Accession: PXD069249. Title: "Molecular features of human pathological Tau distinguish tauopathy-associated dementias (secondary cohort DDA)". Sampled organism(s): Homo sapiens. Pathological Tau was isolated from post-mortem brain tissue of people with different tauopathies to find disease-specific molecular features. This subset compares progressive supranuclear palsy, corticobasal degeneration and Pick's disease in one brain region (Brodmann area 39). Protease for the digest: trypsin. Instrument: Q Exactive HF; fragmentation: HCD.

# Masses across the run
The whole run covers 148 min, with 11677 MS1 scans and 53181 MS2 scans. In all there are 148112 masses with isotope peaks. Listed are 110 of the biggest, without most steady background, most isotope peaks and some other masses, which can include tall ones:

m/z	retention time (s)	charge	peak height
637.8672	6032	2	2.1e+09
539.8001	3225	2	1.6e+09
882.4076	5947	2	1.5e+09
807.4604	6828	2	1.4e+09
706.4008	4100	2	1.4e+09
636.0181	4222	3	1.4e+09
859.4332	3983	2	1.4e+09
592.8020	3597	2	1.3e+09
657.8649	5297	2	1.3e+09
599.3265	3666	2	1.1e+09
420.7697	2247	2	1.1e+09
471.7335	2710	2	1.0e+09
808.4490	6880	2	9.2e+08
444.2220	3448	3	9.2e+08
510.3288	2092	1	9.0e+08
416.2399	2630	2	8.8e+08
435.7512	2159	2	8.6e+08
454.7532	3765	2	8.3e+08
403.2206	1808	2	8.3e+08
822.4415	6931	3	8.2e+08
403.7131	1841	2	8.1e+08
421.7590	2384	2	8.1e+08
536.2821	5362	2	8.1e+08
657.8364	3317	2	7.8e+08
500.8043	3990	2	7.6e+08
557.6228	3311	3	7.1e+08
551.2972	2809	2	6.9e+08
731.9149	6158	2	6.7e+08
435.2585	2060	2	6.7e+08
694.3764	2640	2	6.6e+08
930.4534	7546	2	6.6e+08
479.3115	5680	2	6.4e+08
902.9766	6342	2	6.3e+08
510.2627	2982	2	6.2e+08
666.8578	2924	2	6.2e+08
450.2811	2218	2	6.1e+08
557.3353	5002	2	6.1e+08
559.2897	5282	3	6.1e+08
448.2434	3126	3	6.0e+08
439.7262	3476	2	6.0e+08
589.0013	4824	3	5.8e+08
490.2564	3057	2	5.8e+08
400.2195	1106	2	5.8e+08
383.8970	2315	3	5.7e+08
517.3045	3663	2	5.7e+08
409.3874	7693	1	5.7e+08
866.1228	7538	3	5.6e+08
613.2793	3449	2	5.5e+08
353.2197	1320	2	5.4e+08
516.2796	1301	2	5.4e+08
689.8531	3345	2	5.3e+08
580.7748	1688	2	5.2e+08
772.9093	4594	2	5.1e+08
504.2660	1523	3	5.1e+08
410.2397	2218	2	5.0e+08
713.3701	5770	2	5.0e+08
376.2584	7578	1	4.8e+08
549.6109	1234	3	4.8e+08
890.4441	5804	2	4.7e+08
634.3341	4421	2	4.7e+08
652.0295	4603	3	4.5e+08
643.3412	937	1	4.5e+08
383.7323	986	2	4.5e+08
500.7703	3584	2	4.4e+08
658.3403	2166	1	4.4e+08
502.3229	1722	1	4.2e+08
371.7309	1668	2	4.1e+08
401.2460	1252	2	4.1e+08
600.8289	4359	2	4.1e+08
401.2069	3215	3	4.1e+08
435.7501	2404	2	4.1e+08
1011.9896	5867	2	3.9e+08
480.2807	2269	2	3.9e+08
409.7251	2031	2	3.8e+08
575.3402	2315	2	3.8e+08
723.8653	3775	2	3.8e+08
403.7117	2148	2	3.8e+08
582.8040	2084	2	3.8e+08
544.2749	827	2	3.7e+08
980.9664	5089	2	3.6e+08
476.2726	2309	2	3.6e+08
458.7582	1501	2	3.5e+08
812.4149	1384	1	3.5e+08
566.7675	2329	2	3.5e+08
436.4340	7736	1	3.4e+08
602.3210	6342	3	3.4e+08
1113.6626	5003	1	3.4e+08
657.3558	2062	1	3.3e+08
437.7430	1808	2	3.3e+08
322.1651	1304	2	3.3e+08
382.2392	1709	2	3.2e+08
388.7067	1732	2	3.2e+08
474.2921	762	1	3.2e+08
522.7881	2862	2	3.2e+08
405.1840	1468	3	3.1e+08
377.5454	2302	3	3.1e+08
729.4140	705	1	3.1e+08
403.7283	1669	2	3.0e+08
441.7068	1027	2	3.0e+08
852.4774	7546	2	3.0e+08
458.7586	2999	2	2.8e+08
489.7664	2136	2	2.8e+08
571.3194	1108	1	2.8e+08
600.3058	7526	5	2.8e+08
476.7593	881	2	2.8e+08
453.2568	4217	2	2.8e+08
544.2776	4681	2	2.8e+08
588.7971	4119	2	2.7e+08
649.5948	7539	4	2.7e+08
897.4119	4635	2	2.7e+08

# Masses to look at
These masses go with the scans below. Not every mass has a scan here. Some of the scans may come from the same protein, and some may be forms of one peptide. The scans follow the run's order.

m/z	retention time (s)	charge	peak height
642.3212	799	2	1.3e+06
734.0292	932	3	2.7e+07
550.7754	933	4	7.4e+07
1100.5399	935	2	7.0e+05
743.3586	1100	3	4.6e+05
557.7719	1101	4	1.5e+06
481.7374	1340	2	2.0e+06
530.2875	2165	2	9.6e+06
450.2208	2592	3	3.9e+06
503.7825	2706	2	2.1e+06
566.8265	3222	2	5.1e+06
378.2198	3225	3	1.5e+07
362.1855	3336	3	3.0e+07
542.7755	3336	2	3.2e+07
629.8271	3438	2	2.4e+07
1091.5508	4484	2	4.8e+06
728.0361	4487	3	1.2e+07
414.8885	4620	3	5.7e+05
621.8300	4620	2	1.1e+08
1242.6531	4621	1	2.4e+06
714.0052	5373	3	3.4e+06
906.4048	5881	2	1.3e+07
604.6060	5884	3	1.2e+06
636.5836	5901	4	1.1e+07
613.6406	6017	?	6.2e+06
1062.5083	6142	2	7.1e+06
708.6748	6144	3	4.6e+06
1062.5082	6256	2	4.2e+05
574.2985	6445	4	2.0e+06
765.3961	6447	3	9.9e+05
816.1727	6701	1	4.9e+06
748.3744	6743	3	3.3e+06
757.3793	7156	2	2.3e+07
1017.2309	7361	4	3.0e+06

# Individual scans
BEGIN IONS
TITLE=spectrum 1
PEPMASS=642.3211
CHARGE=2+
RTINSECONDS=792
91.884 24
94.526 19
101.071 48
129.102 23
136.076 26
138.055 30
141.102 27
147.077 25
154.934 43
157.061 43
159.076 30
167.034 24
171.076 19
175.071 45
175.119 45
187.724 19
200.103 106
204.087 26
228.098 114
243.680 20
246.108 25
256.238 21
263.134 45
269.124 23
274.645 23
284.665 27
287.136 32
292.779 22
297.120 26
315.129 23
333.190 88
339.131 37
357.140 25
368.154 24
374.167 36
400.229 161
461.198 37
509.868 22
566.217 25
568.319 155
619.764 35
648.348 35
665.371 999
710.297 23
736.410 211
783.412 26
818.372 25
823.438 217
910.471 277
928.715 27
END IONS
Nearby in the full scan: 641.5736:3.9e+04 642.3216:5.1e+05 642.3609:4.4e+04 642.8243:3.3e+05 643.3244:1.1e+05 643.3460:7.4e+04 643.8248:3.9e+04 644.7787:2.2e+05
Peaks accounted for: 101.071 immonium Q, 147.077 a2, 157.061 b2-H2O, 159.076 internal SA, 175.071 b2, 175.119 y1, 200.103 internal AQ, 228.098 b3-H2O, 246.108 b3, 269.124 internal SAQ-H2O, 287.136 internal SAQ, 333.190 y7^2+, 357.140 b4-NH3, 374.167 b4, 400.229 y4, 461.198 b5, 568.319 y6, 648.348 y7-NH3, 665.371 y7, 736.410 y8, 823.438 y9, 910.471 y10
Best match: SSAQSSAPPAPGAR (confidence 0.99)
Source protein: MAP6 domain-containing protein 1 (MAP6D1, Q9H9H5)

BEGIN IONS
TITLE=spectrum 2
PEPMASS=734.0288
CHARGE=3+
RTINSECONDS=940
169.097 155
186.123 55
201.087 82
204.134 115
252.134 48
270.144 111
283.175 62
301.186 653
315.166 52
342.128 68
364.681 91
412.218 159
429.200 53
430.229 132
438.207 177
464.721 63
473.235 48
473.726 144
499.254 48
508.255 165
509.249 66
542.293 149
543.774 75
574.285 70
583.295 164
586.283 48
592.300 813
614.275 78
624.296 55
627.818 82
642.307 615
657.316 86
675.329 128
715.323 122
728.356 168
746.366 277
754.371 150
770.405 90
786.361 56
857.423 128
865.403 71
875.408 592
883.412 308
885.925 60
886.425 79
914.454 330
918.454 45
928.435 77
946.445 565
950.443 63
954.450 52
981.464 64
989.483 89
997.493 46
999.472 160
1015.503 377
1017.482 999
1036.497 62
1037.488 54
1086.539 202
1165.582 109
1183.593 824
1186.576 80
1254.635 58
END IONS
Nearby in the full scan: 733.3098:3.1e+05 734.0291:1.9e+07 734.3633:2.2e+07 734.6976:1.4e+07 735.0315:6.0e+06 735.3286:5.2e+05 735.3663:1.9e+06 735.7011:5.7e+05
Peaks accounted for: 169.097 b2-NH3, 186.123 b2, 201.087 internal AE, 204.134 y2, 252.134 internal PAT-H2O, 270.144 internal PAT, 283.175 y3-H2O, 301.186 y3, 315.166 b3, 342.128 internal PDE, 364.681 b8-H2O^2+, 412.218 y4-H2O, 429.200 b9-H2O^2+, 430.229 y4, 438.207 b9^2+, 464.721 b10-H2O^2+, 473.235 b5, 473.726 b10^2+, 499.254 y10-H2O^2+, 508.255 y10^2+, 509.249 b11^2+, 542.293 internal PATGSK, 543.774 y11^2+, 574.285 b6, 583.295 y12-H2O^2+, 592.300 y12^2+, 624.296 y6-H2O, 627.818 y13^2+, 642.307 y6, 657.316 b7-H2O, 675.329 b7, 728.356 precursor-NH3^3+, 746.366 b8, 754.371 y16-H2O^2+, 770.405 y7, 875.408 b9, 885.925 b19^2+, 886.425 b19^2+ iso1, 914.454 y9, 918.454 a10, 928.435 b10-H2O, 946.445 b10, 950.443 b20^2+, 989.483 a11, 997.493 y10-H2O, 999.472 b11-H2O, 1015.503 y10, 1017.482 b11, 1036.497 y22^2+, 1086.539 y11, 1165.582 y12-H2O, 1183.593 y12, 1254.635 y13
Best match: KGEGTTTAEAAPATGSKPDEPGK (confidence 0.99)
Source protein: Neuromodulin (GAP43, P17677)

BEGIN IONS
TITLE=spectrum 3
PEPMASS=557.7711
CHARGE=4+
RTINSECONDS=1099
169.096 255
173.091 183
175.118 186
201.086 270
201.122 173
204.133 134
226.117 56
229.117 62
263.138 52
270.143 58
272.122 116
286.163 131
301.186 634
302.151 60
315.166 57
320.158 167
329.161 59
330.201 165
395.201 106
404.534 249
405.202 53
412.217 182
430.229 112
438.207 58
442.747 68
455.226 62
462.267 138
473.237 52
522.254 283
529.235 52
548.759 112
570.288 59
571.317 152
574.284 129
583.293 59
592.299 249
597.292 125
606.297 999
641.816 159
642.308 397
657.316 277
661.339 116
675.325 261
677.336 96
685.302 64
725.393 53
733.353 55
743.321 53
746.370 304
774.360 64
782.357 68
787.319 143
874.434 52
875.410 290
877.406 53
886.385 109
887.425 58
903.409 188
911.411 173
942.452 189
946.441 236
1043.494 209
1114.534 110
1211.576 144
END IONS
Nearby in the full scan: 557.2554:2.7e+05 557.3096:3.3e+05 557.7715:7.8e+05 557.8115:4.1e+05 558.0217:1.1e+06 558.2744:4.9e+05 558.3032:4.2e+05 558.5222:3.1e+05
Compared with scan 2, this peptide measures about 27.99 Da heavier. Shared peaks include that scan's b8, b9, b9^2+, b10, y2, y3, y4 and y6. Moved by the same mass, divided by the ion's charge: scan 2's y9 to 942.452, y10 to 1043.494, y10^2+ to 522.254, y12 to 1211.576, y12^2+ to 606.297.
Peaks accounted for: 169.096 b2-NH3, 173.091 internal TA, 201.086 internal AE, 204.133 y2, 270.143 internal PAT, 272.122 internal AEA, 301.186 y3, 315.166 b3, 329.161 b7-H2O^2+, 404.534 y12^3+, 412.217 y4-H2O, 430.229 y4, 438.207 b9^2+, 455.226 b5-H2O, 473.237 b5, 522.254 y10^2+, 548.759 b12-H2O^2+, 570.288 internal PATGS(fo)K, 574.284 b6, 597.292 y12-H2O^2+, 606.297 y12^2+, 641.816 y13^2+, 642.308 y6, 657.316 b7-H2O, 675.325 b7, 677.336 y14^2+, 746.370 b8, 875.410 b9, 942.452 y9, 946.441 b10, 1043.494 y10, 1114.534 b12, 1211.576 y12
Best match: KGEGTTTAEAAPATGS(fo)KPDEPGK (confidence 0.85)
Source protein: Neuromodulin (GAP43, P17677)

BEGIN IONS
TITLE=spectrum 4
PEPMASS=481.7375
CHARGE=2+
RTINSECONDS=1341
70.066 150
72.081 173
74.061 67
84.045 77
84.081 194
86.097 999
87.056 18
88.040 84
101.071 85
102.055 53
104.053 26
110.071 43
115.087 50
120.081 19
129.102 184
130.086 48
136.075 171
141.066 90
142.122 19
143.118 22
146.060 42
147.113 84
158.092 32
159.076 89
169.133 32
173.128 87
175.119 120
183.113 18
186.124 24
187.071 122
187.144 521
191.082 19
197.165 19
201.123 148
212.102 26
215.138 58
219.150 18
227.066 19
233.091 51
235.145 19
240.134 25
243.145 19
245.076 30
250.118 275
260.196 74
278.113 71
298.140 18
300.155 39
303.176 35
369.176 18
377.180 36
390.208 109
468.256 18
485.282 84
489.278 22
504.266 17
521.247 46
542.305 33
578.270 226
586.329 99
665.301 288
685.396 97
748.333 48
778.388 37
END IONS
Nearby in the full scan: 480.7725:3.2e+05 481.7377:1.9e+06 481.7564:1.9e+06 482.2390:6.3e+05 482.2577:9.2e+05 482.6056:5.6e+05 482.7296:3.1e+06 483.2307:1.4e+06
Peaks accounted for: 74.061 a1, 84.045 immonium E-H2O, 84.081 immonium K-NH3, 86.097 immonium L/I, 88.040 immonium D, 102.055 immonium E, 129.102 y1-H2O, 130.086 y1-NH3, 147.113 y1, 187.144 a2, 215.138 b2, 260.196 y2, 504.266 y4, 748.333 y6
Best match: TIEDEDLK (confidence 0.95)
Source protein: Protein phosphatase 1H (PPM1H, Q9ULR3)
Another precursor seems to contribute: NYVTPVNR (2+, m/z 481.76): 175.119 y1, 278.113 b2, 377.180 b3, 485.282 y4, 586.329 y5, 685.396 y6

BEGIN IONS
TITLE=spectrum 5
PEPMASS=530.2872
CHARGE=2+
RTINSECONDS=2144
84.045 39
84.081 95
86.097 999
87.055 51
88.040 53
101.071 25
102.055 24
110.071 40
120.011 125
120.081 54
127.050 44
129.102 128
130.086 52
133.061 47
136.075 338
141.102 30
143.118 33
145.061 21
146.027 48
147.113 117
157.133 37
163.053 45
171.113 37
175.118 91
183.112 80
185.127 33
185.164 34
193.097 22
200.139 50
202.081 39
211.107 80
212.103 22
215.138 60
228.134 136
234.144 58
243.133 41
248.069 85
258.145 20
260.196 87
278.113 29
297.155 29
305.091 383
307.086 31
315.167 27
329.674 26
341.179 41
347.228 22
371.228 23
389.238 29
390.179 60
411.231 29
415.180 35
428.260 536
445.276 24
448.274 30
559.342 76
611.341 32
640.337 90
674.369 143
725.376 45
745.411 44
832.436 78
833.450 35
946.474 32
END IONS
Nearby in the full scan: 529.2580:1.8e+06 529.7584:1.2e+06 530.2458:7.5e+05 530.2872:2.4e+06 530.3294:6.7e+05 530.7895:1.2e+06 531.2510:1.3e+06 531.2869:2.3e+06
Peaks accounted for: 84.045 immonium E-H2O, 84.081 immonium K-NH3, 86.097 immonium L/I, 87.055 immonium N, 102.055 immonium E, 129.102 y1-H2O, 130.086 y1-NH3, 147.113 y1, 200.139 a2, 211.107 b2-NH3, 228.134 b2, 260.196 y2, 297.155 b3-H2O, 315.167 b3, 371.228 y3-H2O, 389.238 y3, 415.180 internal N(deam)GLE, 559.342 y5, 674.369 y6, 745.411 y7, 832.436 y8, 946.474 y9
Best match: INSAN(deam)GLEIK (confidence 0.99)
Source protein: Limbic system-associated membrane protein (LSAMP, Q13449)

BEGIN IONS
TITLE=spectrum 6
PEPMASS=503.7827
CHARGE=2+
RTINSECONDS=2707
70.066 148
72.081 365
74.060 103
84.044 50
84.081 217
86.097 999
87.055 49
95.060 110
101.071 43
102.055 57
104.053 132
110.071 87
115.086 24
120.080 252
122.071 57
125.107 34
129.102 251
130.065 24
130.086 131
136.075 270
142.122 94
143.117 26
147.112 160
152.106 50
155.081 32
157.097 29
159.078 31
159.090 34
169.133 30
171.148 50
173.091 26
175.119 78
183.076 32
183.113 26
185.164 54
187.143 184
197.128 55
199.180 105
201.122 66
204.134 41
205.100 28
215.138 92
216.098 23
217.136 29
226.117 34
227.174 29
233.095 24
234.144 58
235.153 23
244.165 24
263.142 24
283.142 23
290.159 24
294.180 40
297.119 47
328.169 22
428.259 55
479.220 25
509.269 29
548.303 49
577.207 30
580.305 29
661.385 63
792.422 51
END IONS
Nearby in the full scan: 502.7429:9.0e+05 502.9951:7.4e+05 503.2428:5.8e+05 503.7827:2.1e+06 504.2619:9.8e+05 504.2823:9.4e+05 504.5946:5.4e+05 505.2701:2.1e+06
Peaks accounted for: 72.081 immonium V, 74.060 immonium T, 84.081 immonium K-NH3, 86.097 immonium L/I, 87.055 immonium N, 104.053 immonium M, 129.102 y1-H2O, 130.086 y1-NH3, 147.112 y1, 183.113 internal TV-H2O, 187.143 a2, 197.128 b2-H2O, 201.122 internal TV, 205.100 internal TM-CO, 215.138 b2, 216.098 internal NT, 233.095 internal TM, 234.144 y2, 328.169 b3-H2O, 548.303 y5, 661.385 y6, 792.422 y7
Best match: LTMLNTVSK (confidence 0.99)
Source protein: Endophilin-A2 (SH3GL1, Q99961)

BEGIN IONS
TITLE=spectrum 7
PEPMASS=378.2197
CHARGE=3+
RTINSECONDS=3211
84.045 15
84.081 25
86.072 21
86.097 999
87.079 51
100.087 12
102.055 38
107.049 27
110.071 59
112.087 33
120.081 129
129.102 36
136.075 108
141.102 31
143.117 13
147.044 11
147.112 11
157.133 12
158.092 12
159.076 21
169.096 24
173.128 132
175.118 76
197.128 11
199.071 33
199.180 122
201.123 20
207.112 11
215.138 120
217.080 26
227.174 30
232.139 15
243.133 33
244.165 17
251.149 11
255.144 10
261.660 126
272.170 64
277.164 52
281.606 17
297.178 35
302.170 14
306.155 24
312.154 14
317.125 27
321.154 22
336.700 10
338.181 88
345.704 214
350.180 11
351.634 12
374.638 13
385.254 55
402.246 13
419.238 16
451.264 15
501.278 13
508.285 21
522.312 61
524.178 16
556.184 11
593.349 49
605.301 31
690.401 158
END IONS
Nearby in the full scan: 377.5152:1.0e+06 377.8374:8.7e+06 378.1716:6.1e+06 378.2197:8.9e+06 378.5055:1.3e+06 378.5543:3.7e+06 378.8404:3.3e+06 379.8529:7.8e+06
Peaks accounted for: 84.045 immonium E-H2O, 86.097 immonium L/I, 102.055 immonium E, 110.071 immonium H, 112.087 immonium R-NH3, 141.102 internal PA-CO, 158.092 y1-NH3, 169.096 internal PA, 173.128 internal SL-CO, 175.118 y1, 199.071 internal ES-H2O, 201.123 internal SL, 215.138 a2, 217.080 internal ES, 243.133 b2, 251.149 internal HL, 255.144 y2-NH3, 261.660 y4^2+, 272.170 y2, 297.178 y5^2+, 302.170 a3, 306.155 internal PAH, 312.154 b3-H2O, 345.704 y6^2+, 385.254 y3, 402.246 y7^2+, 419.238 internal LPAH, 501.278 y9-H2O^2+, 522.312 y4, 593.349 y5, 690.401 y6
Best match: LESLPAHLPR (confidence 0.99)
Source protein: Oligodendrocyte-myelin glycoprotein (OMG, P23515)

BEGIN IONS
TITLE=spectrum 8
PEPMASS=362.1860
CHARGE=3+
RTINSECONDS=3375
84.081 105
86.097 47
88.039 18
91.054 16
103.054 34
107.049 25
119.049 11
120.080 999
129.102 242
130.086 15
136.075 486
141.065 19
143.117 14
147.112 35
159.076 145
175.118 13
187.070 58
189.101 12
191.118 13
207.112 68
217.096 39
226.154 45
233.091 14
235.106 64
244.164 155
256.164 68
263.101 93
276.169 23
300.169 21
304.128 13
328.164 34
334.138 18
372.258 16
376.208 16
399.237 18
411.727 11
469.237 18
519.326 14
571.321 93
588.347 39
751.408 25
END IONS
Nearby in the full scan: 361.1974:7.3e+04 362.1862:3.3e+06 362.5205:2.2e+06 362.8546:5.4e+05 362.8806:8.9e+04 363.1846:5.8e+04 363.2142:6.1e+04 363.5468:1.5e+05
Peaks accounted for: 84.081 immonium K-NH3, 88.039 a1, 120.080 immonium F, 129.102 y1-H2O, 130.086 y1-NH3, 136.075 immonium Y, 147.112 y1, 235.106 a2, 263.101 b2, 334.138 b3, 376.208 y6^2+, 411.727 y7^2+, 571.321 y5-NH3, 588.347 y5, 751.408 y6
Best match: DFAYVARDK (confidence 0.95)
Source protein: Amyloid beta precursor protein binding family B member 1 (APBB1, O00213) (or a close relative)

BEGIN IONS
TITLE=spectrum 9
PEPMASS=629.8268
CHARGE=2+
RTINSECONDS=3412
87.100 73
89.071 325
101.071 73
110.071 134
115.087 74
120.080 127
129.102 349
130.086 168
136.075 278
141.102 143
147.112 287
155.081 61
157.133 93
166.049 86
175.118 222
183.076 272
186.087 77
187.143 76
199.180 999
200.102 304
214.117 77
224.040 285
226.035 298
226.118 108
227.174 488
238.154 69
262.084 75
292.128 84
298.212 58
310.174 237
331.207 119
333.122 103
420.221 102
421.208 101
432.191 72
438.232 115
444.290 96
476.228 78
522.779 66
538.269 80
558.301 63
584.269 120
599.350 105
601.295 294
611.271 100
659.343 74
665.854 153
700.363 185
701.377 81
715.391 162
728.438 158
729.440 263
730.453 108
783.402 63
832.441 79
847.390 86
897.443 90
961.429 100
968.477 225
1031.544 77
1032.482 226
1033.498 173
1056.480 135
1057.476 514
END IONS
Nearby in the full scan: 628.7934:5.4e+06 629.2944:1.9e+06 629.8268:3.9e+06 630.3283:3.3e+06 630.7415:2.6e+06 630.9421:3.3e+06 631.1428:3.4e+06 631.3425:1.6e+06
Peaks accounted for: 101.071 immonium Q, 129.102 y1-H2O, 130.086 y1-NH3, 136.075 immonium Y, 147.112 y1, 199.180 a2, 227.174 b2, 298.212 b3, 310.174 y2, 333.122 internal ANM(ox), 420.221 y3-H2O, 421.208 y3-NH3, 432.191 internal ANM(ox)V, 438.232 y3, 584.269 y4-NH3, 601.295 y4, 700.363 y5, 783.402 y6-CH4SO, 847.390 y6, 897.443 y7-CH4SO, 968.477 y8-CH4SO, 1032.482 y8
Best match: LLANM(ox)VYQYK (confidence 0.99)
Source protein: Proteasome subunit beta type-5 (PSMB5, P28074)

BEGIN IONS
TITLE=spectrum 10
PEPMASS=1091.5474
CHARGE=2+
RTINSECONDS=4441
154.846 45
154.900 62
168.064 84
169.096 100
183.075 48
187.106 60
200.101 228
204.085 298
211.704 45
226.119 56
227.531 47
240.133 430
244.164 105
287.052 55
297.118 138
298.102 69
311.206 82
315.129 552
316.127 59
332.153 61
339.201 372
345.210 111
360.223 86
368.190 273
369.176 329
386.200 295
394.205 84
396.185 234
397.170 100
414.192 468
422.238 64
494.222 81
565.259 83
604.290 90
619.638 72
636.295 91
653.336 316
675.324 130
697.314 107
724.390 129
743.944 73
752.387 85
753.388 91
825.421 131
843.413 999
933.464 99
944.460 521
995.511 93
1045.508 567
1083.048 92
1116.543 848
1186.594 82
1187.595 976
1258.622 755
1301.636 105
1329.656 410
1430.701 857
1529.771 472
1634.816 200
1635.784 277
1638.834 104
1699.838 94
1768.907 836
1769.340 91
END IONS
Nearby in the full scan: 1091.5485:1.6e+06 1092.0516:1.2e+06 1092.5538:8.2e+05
Peaks accounted for: 169.096 internal PA, 183.075 b2-NH3, 200.101 b2, 240.133 internal PAA, 297.118 b3-H2O, 298.102 b3-NH3, 315.129 b3, 339.201 internal VPAA, 360.223 y4, 369.176 internal PAAE, 386.200 a4, 396.185 b4-H2O, 397.170 b4-NH3, 414.192 b4, 494.222 b5-NH3, 565.259 b6-NH3, 604.290 y6, 636.295 b7-NH3, 675.324 y7, 724.390 a8, 752.387 b8, 843.413 y9, 944.460 y10, 995.511 b11, 1045.508 y11, 1083.048 precursor-NH3^2+, 1116.543 y12, 1187.595 y13, 1258.622 y14, 1329.656 y15, 1430.701 y16, 1529.771 y17, 1768.907 y20
Best match: QADVPAAVTAAAATTPAAEDAAAK (confidence 0.99)
Source protein: Neuromodulin (GAP43, P17677)

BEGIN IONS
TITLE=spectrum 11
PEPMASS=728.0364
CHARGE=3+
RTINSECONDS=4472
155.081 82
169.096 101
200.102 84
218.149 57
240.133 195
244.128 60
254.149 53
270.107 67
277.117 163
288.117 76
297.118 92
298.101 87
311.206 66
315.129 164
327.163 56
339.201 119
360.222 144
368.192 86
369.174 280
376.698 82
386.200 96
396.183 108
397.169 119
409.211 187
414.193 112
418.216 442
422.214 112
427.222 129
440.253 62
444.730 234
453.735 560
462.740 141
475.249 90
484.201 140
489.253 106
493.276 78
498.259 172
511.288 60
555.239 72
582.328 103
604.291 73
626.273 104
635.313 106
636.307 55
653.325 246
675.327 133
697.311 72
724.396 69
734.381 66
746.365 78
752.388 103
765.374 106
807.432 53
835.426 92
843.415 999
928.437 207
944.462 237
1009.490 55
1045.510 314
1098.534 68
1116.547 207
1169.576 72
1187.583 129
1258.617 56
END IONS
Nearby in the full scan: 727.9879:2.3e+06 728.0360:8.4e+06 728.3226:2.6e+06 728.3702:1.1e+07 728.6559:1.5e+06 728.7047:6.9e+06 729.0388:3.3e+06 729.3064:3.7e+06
Same neutral mass as scan 10, at another charge. Recurring here: scan 10's y6, y7, y9, y10, y11, y12, y13 and y14.
Peaks accounted for: 169.096 internal PA, 200.102 b2, 218.149 y2, 240.133 internal PAA, 244.128 internal TAA, 297.118 b3-H2O, 298.101 b3-NH3, 315.129 b3, 339.201 internal VPAA, 360.222 y4, 369.174 internal PAAE, 386.200 a4, 396.183 b4-H2O, 397.169 b4-NH3, 414.193 b4, 422.214 y9^2+, 475.249 y5, 484.201 internal PAAED, 511.288 internal PAAVTA, 555.239 internal PAAEDA, 604.291 y6, 635.313 b7-H2O, 653.325 b7, 675.327 y7, 724.396 a8, 734.381 b8-H2O, 746.365 y8, 752.388 b8, 835.426 b9-H2O, 843.415 y9, 944.462 y10, 1045.510 y11, 1098.534 y12-H2O, 1116.547 y12, 1169.576 y13-H2O, 1187.583 y13, 1258.617 y14
Best match: QADVPAAVTAAAATTPAAEDAAAK (confidence 0.99)
Source protein: Neuromodulin (GAP43, P17677)

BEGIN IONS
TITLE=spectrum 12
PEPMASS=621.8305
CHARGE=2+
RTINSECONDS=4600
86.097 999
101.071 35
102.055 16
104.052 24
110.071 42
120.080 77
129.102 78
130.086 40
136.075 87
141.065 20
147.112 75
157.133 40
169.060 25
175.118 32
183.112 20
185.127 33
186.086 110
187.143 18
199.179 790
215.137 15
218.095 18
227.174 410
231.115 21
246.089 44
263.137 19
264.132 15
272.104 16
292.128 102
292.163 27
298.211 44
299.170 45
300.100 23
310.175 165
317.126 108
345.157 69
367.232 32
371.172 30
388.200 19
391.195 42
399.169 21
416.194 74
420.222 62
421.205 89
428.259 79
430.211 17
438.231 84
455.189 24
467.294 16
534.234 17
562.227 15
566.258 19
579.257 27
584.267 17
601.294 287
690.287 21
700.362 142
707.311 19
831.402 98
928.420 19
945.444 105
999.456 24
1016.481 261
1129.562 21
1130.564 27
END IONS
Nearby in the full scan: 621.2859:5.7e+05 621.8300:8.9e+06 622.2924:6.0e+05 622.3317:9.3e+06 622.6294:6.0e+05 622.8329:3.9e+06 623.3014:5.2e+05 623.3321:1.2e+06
Compared with scan 9, the neutral mass is about 15.99 Da lighter. Recurring here: scan 9's b2, b3, y1, y2, y3, y4 and y5. Shifted by that mass: scan 9's y6 to 831.402, y8 to 1016.481.
Peaks accounted for: 86.097 immonium L/I, 101.071 immonium Q, 104.052 immonium M, 129.102 y1-H2O, 130.086 y1-NH3, 136.075 immonium Y, 147.112 y1, 157.133 internal LA-CO, 185.127 internal LA, 186.086 internal AN, 199.179 a2, 218.095 internal NM-CO, 227.174 b2, 231.115 internal MV, 246.089 internal NM, 263.137 internal VY, 264.132 internal YQ-CO, 292.128 internal YQ, 292.163 y2-H2O, 298.211 b3, 299.170 internal LAN, 310.175 y2, 317.126 internal ANM, 345.157 internal NMV, 391.195 internal VYQ, 416.194 internal ANMV, 420.222 y3-H2O, 421.205 y3-NH3, 430.211 internal LANM, 438.231 y3, 455.189 internal YQY, 584.267 y4-NH3, 601.294 y4, 700.362 y5, 831.402 y6, 928.420 y7-NH3, 945.444 y7, 999.456 y8-NH3, 1016.481 y8, 1129.562 y9, 1130.564 y9 iso1
Best match: LLANMVYQYK (confidence 0.99)
Source protein: Proteasome subunit beta type-5 (PSMB5, P28074)

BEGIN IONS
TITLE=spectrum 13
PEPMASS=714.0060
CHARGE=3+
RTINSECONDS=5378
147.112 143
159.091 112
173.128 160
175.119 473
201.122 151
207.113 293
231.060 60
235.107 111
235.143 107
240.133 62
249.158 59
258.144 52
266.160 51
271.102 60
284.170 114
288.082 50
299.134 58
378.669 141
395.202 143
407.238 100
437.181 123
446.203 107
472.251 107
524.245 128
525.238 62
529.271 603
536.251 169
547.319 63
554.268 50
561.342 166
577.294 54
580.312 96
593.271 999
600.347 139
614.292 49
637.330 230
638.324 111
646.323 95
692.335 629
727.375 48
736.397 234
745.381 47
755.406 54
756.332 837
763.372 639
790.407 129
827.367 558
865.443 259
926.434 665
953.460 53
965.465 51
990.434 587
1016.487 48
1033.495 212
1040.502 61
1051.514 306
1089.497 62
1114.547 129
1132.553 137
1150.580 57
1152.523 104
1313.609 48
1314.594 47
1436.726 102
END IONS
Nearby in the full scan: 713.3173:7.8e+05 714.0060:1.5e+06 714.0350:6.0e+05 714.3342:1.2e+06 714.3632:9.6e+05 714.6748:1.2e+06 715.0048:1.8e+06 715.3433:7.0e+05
Peaks accounted for: 173.128 a2, 175.119 y1, 201.122 b2, 207.113 internal FS-CO, 235.107 internal FS, 240.133 b3-H2O, 258.144 b3, 378.669 y6^2+, 437.181 y3, 472.251 y4-CH4SO, 529.271 y5-CH4SO, 536.251 y4, 577.294 b6, 593.271 y5, 646.323 b7-H2O, 692.335 y6-CH4SO, 745.381 b8-H2O, 756.332 y6, 763.372 y7-CH4SO, 827.367 y7, 926.434 y8-CH4SO, 990.434 y8, 1033.495 b12-H2O, 1051.514 b12, 1089.497 y9, 1132.553 b13-H2O, 1150.580 b13, 1313.609 y13-CH4SO
Best match: ISGATFSVGSGSVYAYGVM(ox)DR (confidence 0.99)
Source protein: Proteasome subunit beta type-5 (PSMB5, P28074)

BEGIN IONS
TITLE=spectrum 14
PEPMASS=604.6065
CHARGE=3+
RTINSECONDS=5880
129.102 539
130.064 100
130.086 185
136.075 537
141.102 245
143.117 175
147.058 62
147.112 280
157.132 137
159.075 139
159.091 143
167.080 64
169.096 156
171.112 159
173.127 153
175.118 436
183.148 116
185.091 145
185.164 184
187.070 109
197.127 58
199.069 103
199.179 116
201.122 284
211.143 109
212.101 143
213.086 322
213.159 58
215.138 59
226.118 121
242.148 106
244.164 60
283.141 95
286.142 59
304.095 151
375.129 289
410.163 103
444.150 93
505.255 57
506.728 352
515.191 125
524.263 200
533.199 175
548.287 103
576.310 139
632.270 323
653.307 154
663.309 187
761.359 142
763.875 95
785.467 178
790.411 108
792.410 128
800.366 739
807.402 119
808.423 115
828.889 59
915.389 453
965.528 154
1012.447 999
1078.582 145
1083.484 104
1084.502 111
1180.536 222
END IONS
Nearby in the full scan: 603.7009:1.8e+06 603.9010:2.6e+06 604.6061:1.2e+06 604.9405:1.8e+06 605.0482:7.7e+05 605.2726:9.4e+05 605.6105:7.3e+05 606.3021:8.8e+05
Peaks accounted for: 136.075 immonium Y, 141.102 internal PA-CO, 143.117 internal AV-CO, 147.058 a1, 159.075 internal AS, 159.091 immonium W, 169.096 internal PA, 171.112 internal AV, 175.118 y1, 185.091 internal PD-CO, 197.127 internal VP, 213.086 internal PD, 304.095 b2, 375.129 b3, 444.150 b4-H2O, 506.728 y7^2+, 515.191 b5-H2O, 524.263 y3, 533.199 b5, 632.270 b6, 653.307 y4, 800.366 b8, 915.389 y6, 1012.447 b10, 1083.484 y8, 1180.536 y9
Best match: C(pam)EASAVPAPDFEWYR (confidence 0.99)
Source protein: Limbic system-associated membrane protein (LSAMP, Q13449)

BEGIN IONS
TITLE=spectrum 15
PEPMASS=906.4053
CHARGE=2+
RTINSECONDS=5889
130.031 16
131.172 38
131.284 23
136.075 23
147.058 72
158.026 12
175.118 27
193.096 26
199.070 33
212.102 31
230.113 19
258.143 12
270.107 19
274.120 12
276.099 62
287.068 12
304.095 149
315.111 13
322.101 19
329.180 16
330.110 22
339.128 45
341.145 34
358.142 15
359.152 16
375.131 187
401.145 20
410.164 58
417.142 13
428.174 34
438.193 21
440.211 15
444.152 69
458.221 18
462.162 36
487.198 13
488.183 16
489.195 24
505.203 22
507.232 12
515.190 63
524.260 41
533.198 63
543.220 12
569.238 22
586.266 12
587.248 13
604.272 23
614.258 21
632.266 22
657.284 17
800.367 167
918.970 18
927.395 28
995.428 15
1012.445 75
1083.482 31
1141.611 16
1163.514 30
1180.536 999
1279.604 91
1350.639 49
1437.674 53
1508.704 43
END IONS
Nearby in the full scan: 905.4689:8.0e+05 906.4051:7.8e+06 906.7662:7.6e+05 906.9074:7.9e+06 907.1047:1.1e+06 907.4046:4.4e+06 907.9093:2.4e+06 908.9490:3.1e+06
Same neutral mass as scan 14, in a different charge state and at about the same time. The peaks in common include that scan's b5, b6, b8, b10, y1, y3, y8 and y9.
Peaks accounted for: 136.075 immonium Y, 147.058 a1, 175.118 y1, 212.102 internal ASA-H2O, 230.113 internal ASA, 258.143 internal SAV, 276.099 a2, 304.095 b2, 329.180 internal ASAV, 359.152 internal EASA, 375.131 b3, 444.152 b4-H2O, 462.162 b4, 489.195 internal PDFE, 505.203 a5, 507.232 y3-NH3, 515.190 b5-H2O, 524.260 y3, 533.198 b5, 604.272 a6, 614.258 b6-H2O, 632.266 b6, 657.284 internal PAPDFE, 800.367 b8, 995.428 y7-NH3, 1012.445 b10, 1083.482 y8, 1163.514 y9-NH3, 1180.536 y9, 1279.604 y10, 1350.639 y11, 1437.674 y12, 1508.704 y13
Best match: C(pam)EASAVPAPDFEWYR (confidence 0.99)
Source protein: Limbic system-associated membrane protein (LSAMP, Q13449)

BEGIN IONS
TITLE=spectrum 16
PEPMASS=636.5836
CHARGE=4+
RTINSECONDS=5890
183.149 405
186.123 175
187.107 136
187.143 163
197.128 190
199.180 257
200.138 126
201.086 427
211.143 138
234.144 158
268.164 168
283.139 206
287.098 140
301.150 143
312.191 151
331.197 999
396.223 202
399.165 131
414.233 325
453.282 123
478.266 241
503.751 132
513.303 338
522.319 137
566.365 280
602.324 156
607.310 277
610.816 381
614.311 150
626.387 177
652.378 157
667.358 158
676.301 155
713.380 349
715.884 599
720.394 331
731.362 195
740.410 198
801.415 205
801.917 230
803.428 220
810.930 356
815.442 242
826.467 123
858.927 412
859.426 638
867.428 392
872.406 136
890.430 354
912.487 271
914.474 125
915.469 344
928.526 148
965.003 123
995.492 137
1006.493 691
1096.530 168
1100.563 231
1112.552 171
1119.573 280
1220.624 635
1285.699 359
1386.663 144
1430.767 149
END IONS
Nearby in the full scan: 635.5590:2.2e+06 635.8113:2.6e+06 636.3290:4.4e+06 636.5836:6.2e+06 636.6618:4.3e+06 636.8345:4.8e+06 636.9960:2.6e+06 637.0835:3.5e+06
Peaks accounted for: 610.816 y9^2+, 667.358 y10^2+, 715.884 y11^2+, 1220.624 y9, 1430.767 y11
Best match: YIN(deam)GLDPEPLPLMDLC(pam)RRSIR (confidence 0.55); else YINGLDPEPLPLMDLC(pam)RRSIR picked at isotope +1 (confidence 0.05)
Source protein: SPRY domain-containing SOCS box protein 4 (SPSB4, Q96A44), if the peptide is right

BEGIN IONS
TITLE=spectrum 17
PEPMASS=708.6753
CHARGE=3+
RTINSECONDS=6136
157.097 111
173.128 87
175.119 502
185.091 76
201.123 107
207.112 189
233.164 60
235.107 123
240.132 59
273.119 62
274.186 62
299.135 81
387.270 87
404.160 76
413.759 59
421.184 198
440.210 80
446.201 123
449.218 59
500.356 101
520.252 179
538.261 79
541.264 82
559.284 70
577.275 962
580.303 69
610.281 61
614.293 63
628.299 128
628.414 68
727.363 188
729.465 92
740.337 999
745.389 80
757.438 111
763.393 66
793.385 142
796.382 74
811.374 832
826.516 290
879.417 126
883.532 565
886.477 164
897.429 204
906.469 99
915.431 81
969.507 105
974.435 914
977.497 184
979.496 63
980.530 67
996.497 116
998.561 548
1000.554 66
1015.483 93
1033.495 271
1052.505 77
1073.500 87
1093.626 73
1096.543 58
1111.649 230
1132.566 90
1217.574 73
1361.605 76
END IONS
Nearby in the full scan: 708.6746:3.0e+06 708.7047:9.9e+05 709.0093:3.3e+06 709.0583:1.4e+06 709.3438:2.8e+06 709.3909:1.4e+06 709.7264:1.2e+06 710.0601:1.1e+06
Against scan 13, this peptide measures about 15.99 Da lighter. Shared peaks include that scan's b2 and y1. Moved by the same mass: scan 13's y3 to 421.184, y4 to 520.252, y5 to 577.275, y6 to 740.337, y7 to 811.374.
Peaks accounted for: 157.097 internal VG, 173.128 a2, 175.119 y1, 201.123 b2, 207.112 internal FS-CO, 235.107 internal FS, 240.132 b3-H2O, 273.119 y2-NH3, 404.160 y3-NH3, 421.184 y3, 520.252 y4, 559.284 b6-H2O, 577.275 y5, 740.337 y6, 745.389 b8-H2O, 763.393 b8, 811.374 y7, 974.435 y8, 1033.495 b12-H2O, 1073.500 y9, 1132.566 b13-H2O, 1217.574 y11, 1361.605 y13
Best match: ISGATFSVGSGSVYAYGVMDR (confidence 0.99)
Source protein: Proteasome subunit beta type-5 (PSMB5, P28074)
Another precursor seems to contribute: SPPTSASVSTVIDGPTQILVR (3+, m/z 709.06): 185.091 b2, 274.186 y2, 387.270 y3, 500.356 y4, 628.414 y5, 727.363 b8, 826.516 y7, 883.532 y8, 998.561 y9, 1111.649 y10

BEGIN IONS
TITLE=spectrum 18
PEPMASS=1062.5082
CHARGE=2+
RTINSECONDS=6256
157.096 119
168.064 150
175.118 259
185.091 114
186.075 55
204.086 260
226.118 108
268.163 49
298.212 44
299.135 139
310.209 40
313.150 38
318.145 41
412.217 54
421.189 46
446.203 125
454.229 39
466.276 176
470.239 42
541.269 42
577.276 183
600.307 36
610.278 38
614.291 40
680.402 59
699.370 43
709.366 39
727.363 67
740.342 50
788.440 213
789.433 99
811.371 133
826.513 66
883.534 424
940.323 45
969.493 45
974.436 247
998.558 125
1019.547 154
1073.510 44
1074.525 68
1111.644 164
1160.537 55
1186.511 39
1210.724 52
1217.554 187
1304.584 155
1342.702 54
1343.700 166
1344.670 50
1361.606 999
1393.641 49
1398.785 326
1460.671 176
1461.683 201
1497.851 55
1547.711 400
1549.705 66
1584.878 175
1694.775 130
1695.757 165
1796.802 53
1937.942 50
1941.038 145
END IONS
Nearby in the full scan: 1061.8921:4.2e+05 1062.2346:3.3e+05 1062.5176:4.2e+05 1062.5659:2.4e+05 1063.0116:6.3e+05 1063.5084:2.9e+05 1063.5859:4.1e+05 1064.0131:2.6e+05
Same neutral mass as scan 17, in a different charge state, but 2 min later. Recurring here: scan 17's y3, y5, y6, y7, y8, y9, y11 and y13.
Peaks accounted for: 175.118 y1, 412.217 b5-H2O, 421.189 y3, 577.276 y5, 740.342 y6, 811.371 y7, 974.436 y8, 1073.510 y9, 1160.537 y10, 1217.554 y11, 1304.584 y12, 1361.606 y13, 1460.671 y14, 1461.683 y14 iso1, 1547.711 b16, 1694.775 y16
Best match: ISGATFSVGSGSVYAYGVMDR (confidence 0.99)
Source protein: Proteasome subunit beta type-5 (PSMB5, P28074)
Another precursor seems to contribute: SPPTSASVSTVIDGPTQILVR (2+, m/z 1063.08): 185.091 b2, 727.363 b8, 826.513 y7, 883.534 y8, 998.558 y9, 1111.644 y10, 1398.785 y13, 1497.851 y14, 1584.878 y15

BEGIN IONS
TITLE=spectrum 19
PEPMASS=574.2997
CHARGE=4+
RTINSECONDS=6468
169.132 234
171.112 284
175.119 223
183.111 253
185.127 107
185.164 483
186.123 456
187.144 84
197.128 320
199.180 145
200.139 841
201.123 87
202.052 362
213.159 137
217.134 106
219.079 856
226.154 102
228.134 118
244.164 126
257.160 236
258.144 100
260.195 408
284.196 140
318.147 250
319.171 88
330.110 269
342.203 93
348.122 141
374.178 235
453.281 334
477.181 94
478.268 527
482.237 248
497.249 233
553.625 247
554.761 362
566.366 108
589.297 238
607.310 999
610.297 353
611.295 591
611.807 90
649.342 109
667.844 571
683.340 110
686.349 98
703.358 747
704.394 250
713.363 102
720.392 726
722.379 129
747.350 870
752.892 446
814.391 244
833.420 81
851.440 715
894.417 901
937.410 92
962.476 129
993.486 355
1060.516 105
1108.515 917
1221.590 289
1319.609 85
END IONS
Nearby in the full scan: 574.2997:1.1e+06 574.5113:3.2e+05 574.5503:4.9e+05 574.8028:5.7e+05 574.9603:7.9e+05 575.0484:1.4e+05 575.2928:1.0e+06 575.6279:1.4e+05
Peaks accounted for: 175.119 y1, 284.196 internal VAL, 319.171 y3, 342.203 internal LID, 374.178 y6^2+, 482.237 y4, 497.249 y8^2+, 554.761 y9^2+, 610.297 y5, 611.295 y10^2+, 667.844 y11^2+, 703.358 y12^2+, 747.350 y6, 752.892 y13^2+, 894.417 y7, 993.486 y8, 1108.515 y9, 1221.590 y10
Best match: SELEKAMVALIDVFHQYSGR picked at isotope +1 (confidence 0.98)
Source protein: Protein S100-B (S100B, P04271)

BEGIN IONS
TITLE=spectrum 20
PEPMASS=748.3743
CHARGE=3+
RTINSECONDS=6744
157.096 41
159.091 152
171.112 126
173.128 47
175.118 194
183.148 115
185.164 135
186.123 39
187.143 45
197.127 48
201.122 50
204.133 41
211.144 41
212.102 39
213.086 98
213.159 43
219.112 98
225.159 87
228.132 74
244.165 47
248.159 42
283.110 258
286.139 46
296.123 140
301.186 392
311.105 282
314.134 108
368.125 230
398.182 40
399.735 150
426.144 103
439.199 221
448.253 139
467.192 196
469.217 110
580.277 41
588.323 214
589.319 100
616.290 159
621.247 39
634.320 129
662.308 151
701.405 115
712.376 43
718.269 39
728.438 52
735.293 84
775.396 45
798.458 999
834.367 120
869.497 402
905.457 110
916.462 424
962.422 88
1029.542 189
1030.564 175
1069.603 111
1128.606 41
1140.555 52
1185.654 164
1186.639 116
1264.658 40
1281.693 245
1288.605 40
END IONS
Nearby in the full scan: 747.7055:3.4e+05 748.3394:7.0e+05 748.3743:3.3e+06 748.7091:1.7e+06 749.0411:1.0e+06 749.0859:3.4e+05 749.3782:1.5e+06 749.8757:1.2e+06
Peaks accounted for: 159.091 immonium W, 171.112 b2, 175.118 y1, 286.139 b3, 296.123 internal PDT-H2O, 314.134 internal PDT, 399.735 y6^2+, 588.323 y4, 621.247 b6, 701.405 y5, 718.269 b7-NH3, 735.293 b7, 798.458 y6, 834.367 b8, 869.497 y7, 962.422 b9, 1069.603 y9, 1264.658 y11-NH3, 1281.693 y11
Best match: AVDDGYNVQPDTVAPIWNLR (confidence 0.99)
Source protein: Sulfite oxidase, mitochondrial (SUOX, P51687)
Another precursor seems to contribute: M(ox)YGVLPWNAFPGK (2+, m/z 748.38): 204.133 y2, 301.186 y3, 311.105 b2, 368.125 b3, 448.253 y4, 467.192 b4, 580.277 b5, 916.462 y8, 1029.542 y9

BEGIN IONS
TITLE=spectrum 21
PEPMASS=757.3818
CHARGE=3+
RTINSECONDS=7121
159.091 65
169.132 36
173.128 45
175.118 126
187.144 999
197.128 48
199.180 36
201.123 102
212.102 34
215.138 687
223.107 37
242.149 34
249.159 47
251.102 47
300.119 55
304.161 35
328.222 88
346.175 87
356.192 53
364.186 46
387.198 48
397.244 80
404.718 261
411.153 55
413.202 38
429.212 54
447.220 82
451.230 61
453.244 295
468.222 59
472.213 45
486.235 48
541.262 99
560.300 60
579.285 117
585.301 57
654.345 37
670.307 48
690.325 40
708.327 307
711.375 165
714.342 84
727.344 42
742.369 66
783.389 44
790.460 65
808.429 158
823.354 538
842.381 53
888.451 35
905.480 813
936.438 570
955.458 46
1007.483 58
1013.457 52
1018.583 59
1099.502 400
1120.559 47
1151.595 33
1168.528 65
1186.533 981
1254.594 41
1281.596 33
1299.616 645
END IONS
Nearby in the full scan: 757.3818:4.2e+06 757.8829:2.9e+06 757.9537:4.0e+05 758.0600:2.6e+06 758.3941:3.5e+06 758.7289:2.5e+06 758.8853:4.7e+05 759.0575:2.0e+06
Peaks accounted for: 175.118 y1, 404.718 y6^2+, 451.230 b5, 453.244 y7^2+, 579.285 b7, 808.429 y6, 888.451 y7-NH3, 905.480 y7
Best match: GQPPAGARDSGRDVPLTQYQR picked at isotope +1 (confidence 0.50)
Source protein: MAP6 domain-containing protein 1 (MAP6D1, Q9H9H5), if the peptide is right

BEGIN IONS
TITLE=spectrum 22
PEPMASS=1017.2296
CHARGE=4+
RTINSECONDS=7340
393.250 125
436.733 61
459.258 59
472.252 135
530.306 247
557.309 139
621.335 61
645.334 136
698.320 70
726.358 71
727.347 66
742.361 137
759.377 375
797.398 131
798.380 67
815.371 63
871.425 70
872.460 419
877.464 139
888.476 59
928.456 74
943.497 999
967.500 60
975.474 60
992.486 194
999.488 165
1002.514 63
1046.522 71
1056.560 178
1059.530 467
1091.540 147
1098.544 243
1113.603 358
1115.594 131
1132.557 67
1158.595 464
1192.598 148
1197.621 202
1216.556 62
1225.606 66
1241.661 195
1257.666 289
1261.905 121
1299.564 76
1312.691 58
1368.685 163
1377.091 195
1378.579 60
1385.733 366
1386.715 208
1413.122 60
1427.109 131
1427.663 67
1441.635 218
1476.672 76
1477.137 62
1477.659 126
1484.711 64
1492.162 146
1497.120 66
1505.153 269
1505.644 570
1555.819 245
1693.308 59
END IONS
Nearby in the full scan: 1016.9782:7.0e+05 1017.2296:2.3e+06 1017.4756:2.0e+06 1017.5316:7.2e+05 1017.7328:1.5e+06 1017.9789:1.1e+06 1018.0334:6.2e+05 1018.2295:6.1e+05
Peaks accounted for: none made
Best match: unknown

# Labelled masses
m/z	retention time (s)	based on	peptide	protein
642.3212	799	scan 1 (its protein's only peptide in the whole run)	SSAQSSAPPAPGAR	MAP6D1 (rests on one peptide)
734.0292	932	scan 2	KGEGTTTAEAAPATGSKPDEPGK	GAP43
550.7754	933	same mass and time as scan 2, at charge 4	KGEGTTTAEAAPATGSKPDEPGK	GAP43
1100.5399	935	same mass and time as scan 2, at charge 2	KGEGTTTAEAAPATGSKPDEPGK	GAP43
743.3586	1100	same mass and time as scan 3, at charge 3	KGEGTTTAEAAPATGS(fo)KPDEPGK	GAP43
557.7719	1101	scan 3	KGEGTTTAEAAPATGS(fo)KPDEPGK	GAP43
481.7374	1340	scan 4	TIEDEDLK	PPM1H
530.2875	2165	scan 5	INSAN(deam)GLEIK	LSAMP
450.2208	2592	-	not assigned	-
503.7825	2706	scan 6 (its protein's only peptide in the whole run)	LTMLNTVSK	SH3GL1 (rests on one peptide)
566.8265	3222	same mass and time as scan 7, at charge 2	LESLPAHLPR	OMG
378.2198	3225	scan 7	LESLPAHLPR	OMG
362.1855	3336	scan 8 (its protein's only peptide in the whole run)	DFAYVARDK	APBB1 (or a close relative) (rests on one peptide)
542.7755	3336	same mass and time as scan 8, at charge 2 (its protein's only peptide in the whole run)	DFAYVARDK	APBB1 (or a close relative) (rests on one peptide)
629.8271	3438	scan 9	LLANM(ox)VYQYK	PSMB5
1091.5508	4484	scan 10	QADVPAAVTAAAATTPAAEDAAAK	GAP43
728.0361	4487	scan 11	QADVPAAVTAAAATTPAAEDAAAK	GAP43
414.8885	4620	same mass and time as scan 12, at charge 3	LLANMVYQYK	PSMB5
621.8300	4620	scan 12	LLANMVYQYK	PSMB5
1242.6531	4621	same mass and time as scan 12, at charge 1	LLANMVYQYK	PSMB5
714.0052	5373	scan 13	ISGATFSVGSGSVYAYGVM(ox)DR	PSMB5
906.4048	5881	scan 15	C(pam)EASAVPAPDFEWYR	LSAMP
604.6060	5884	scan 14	C(pam)EASAVPAPDFEWYR	LSAMP
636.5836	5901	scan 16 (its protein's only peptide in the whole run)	YIN(deam)GLDPEPLPLMDLC(pam)RRSIR (uncertain)	SPSB4, if the peptide is right (rests on one peptide)
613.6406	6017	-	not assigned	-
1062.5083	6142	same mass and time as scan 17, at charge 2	ISGATFSVGSGSVYAYGVMDR	PSMB5
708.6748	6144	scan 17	ISGATFSVGSGSVYAYGVMDR	PSMB5
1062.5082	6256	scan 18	ISGATFSVGSGSVYAYGVMDR	PSMB5
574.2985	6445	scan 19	SELEKAMVALIDVFHQYSGR picked at isotope +1	S100B
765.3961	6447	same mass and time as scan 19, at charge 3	SELEKAMVALIDVFHQYSGR picked at isotope +1	S100B
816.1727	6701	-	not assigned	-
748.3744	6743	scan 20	AVDDGYNVQPDTVAPIWNLR	SUOX
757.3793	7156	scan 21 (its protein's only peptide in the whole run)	GQPPAGARDSGRDVPLTQYQR picked at isotope +1 (uncertain)	MAP6D1, if the peptide is right (rests on one peptide)
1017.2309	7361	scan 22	not assigned	-

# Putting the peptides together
- Scans 2, 3, 10 and 11: 2 peptides of Neuromodulin (GAP43, P17677). These scans cover residues 81-103 and 167-190 of its 238 residues.
- Scans 5, 14 and 15: 2 peptides of Limbic system-associated membrane protein (LSAMP, Q13449). These scans cover residues 239-253 and 258-267 of its 338 residues.
- Scans 9, 12, 13, 17 and 18: 2 peptides of Proteasome subunit beta type-5 (PSMB5, P28074). These scans cover residues 141-150 and 180-200 of its 263 residues.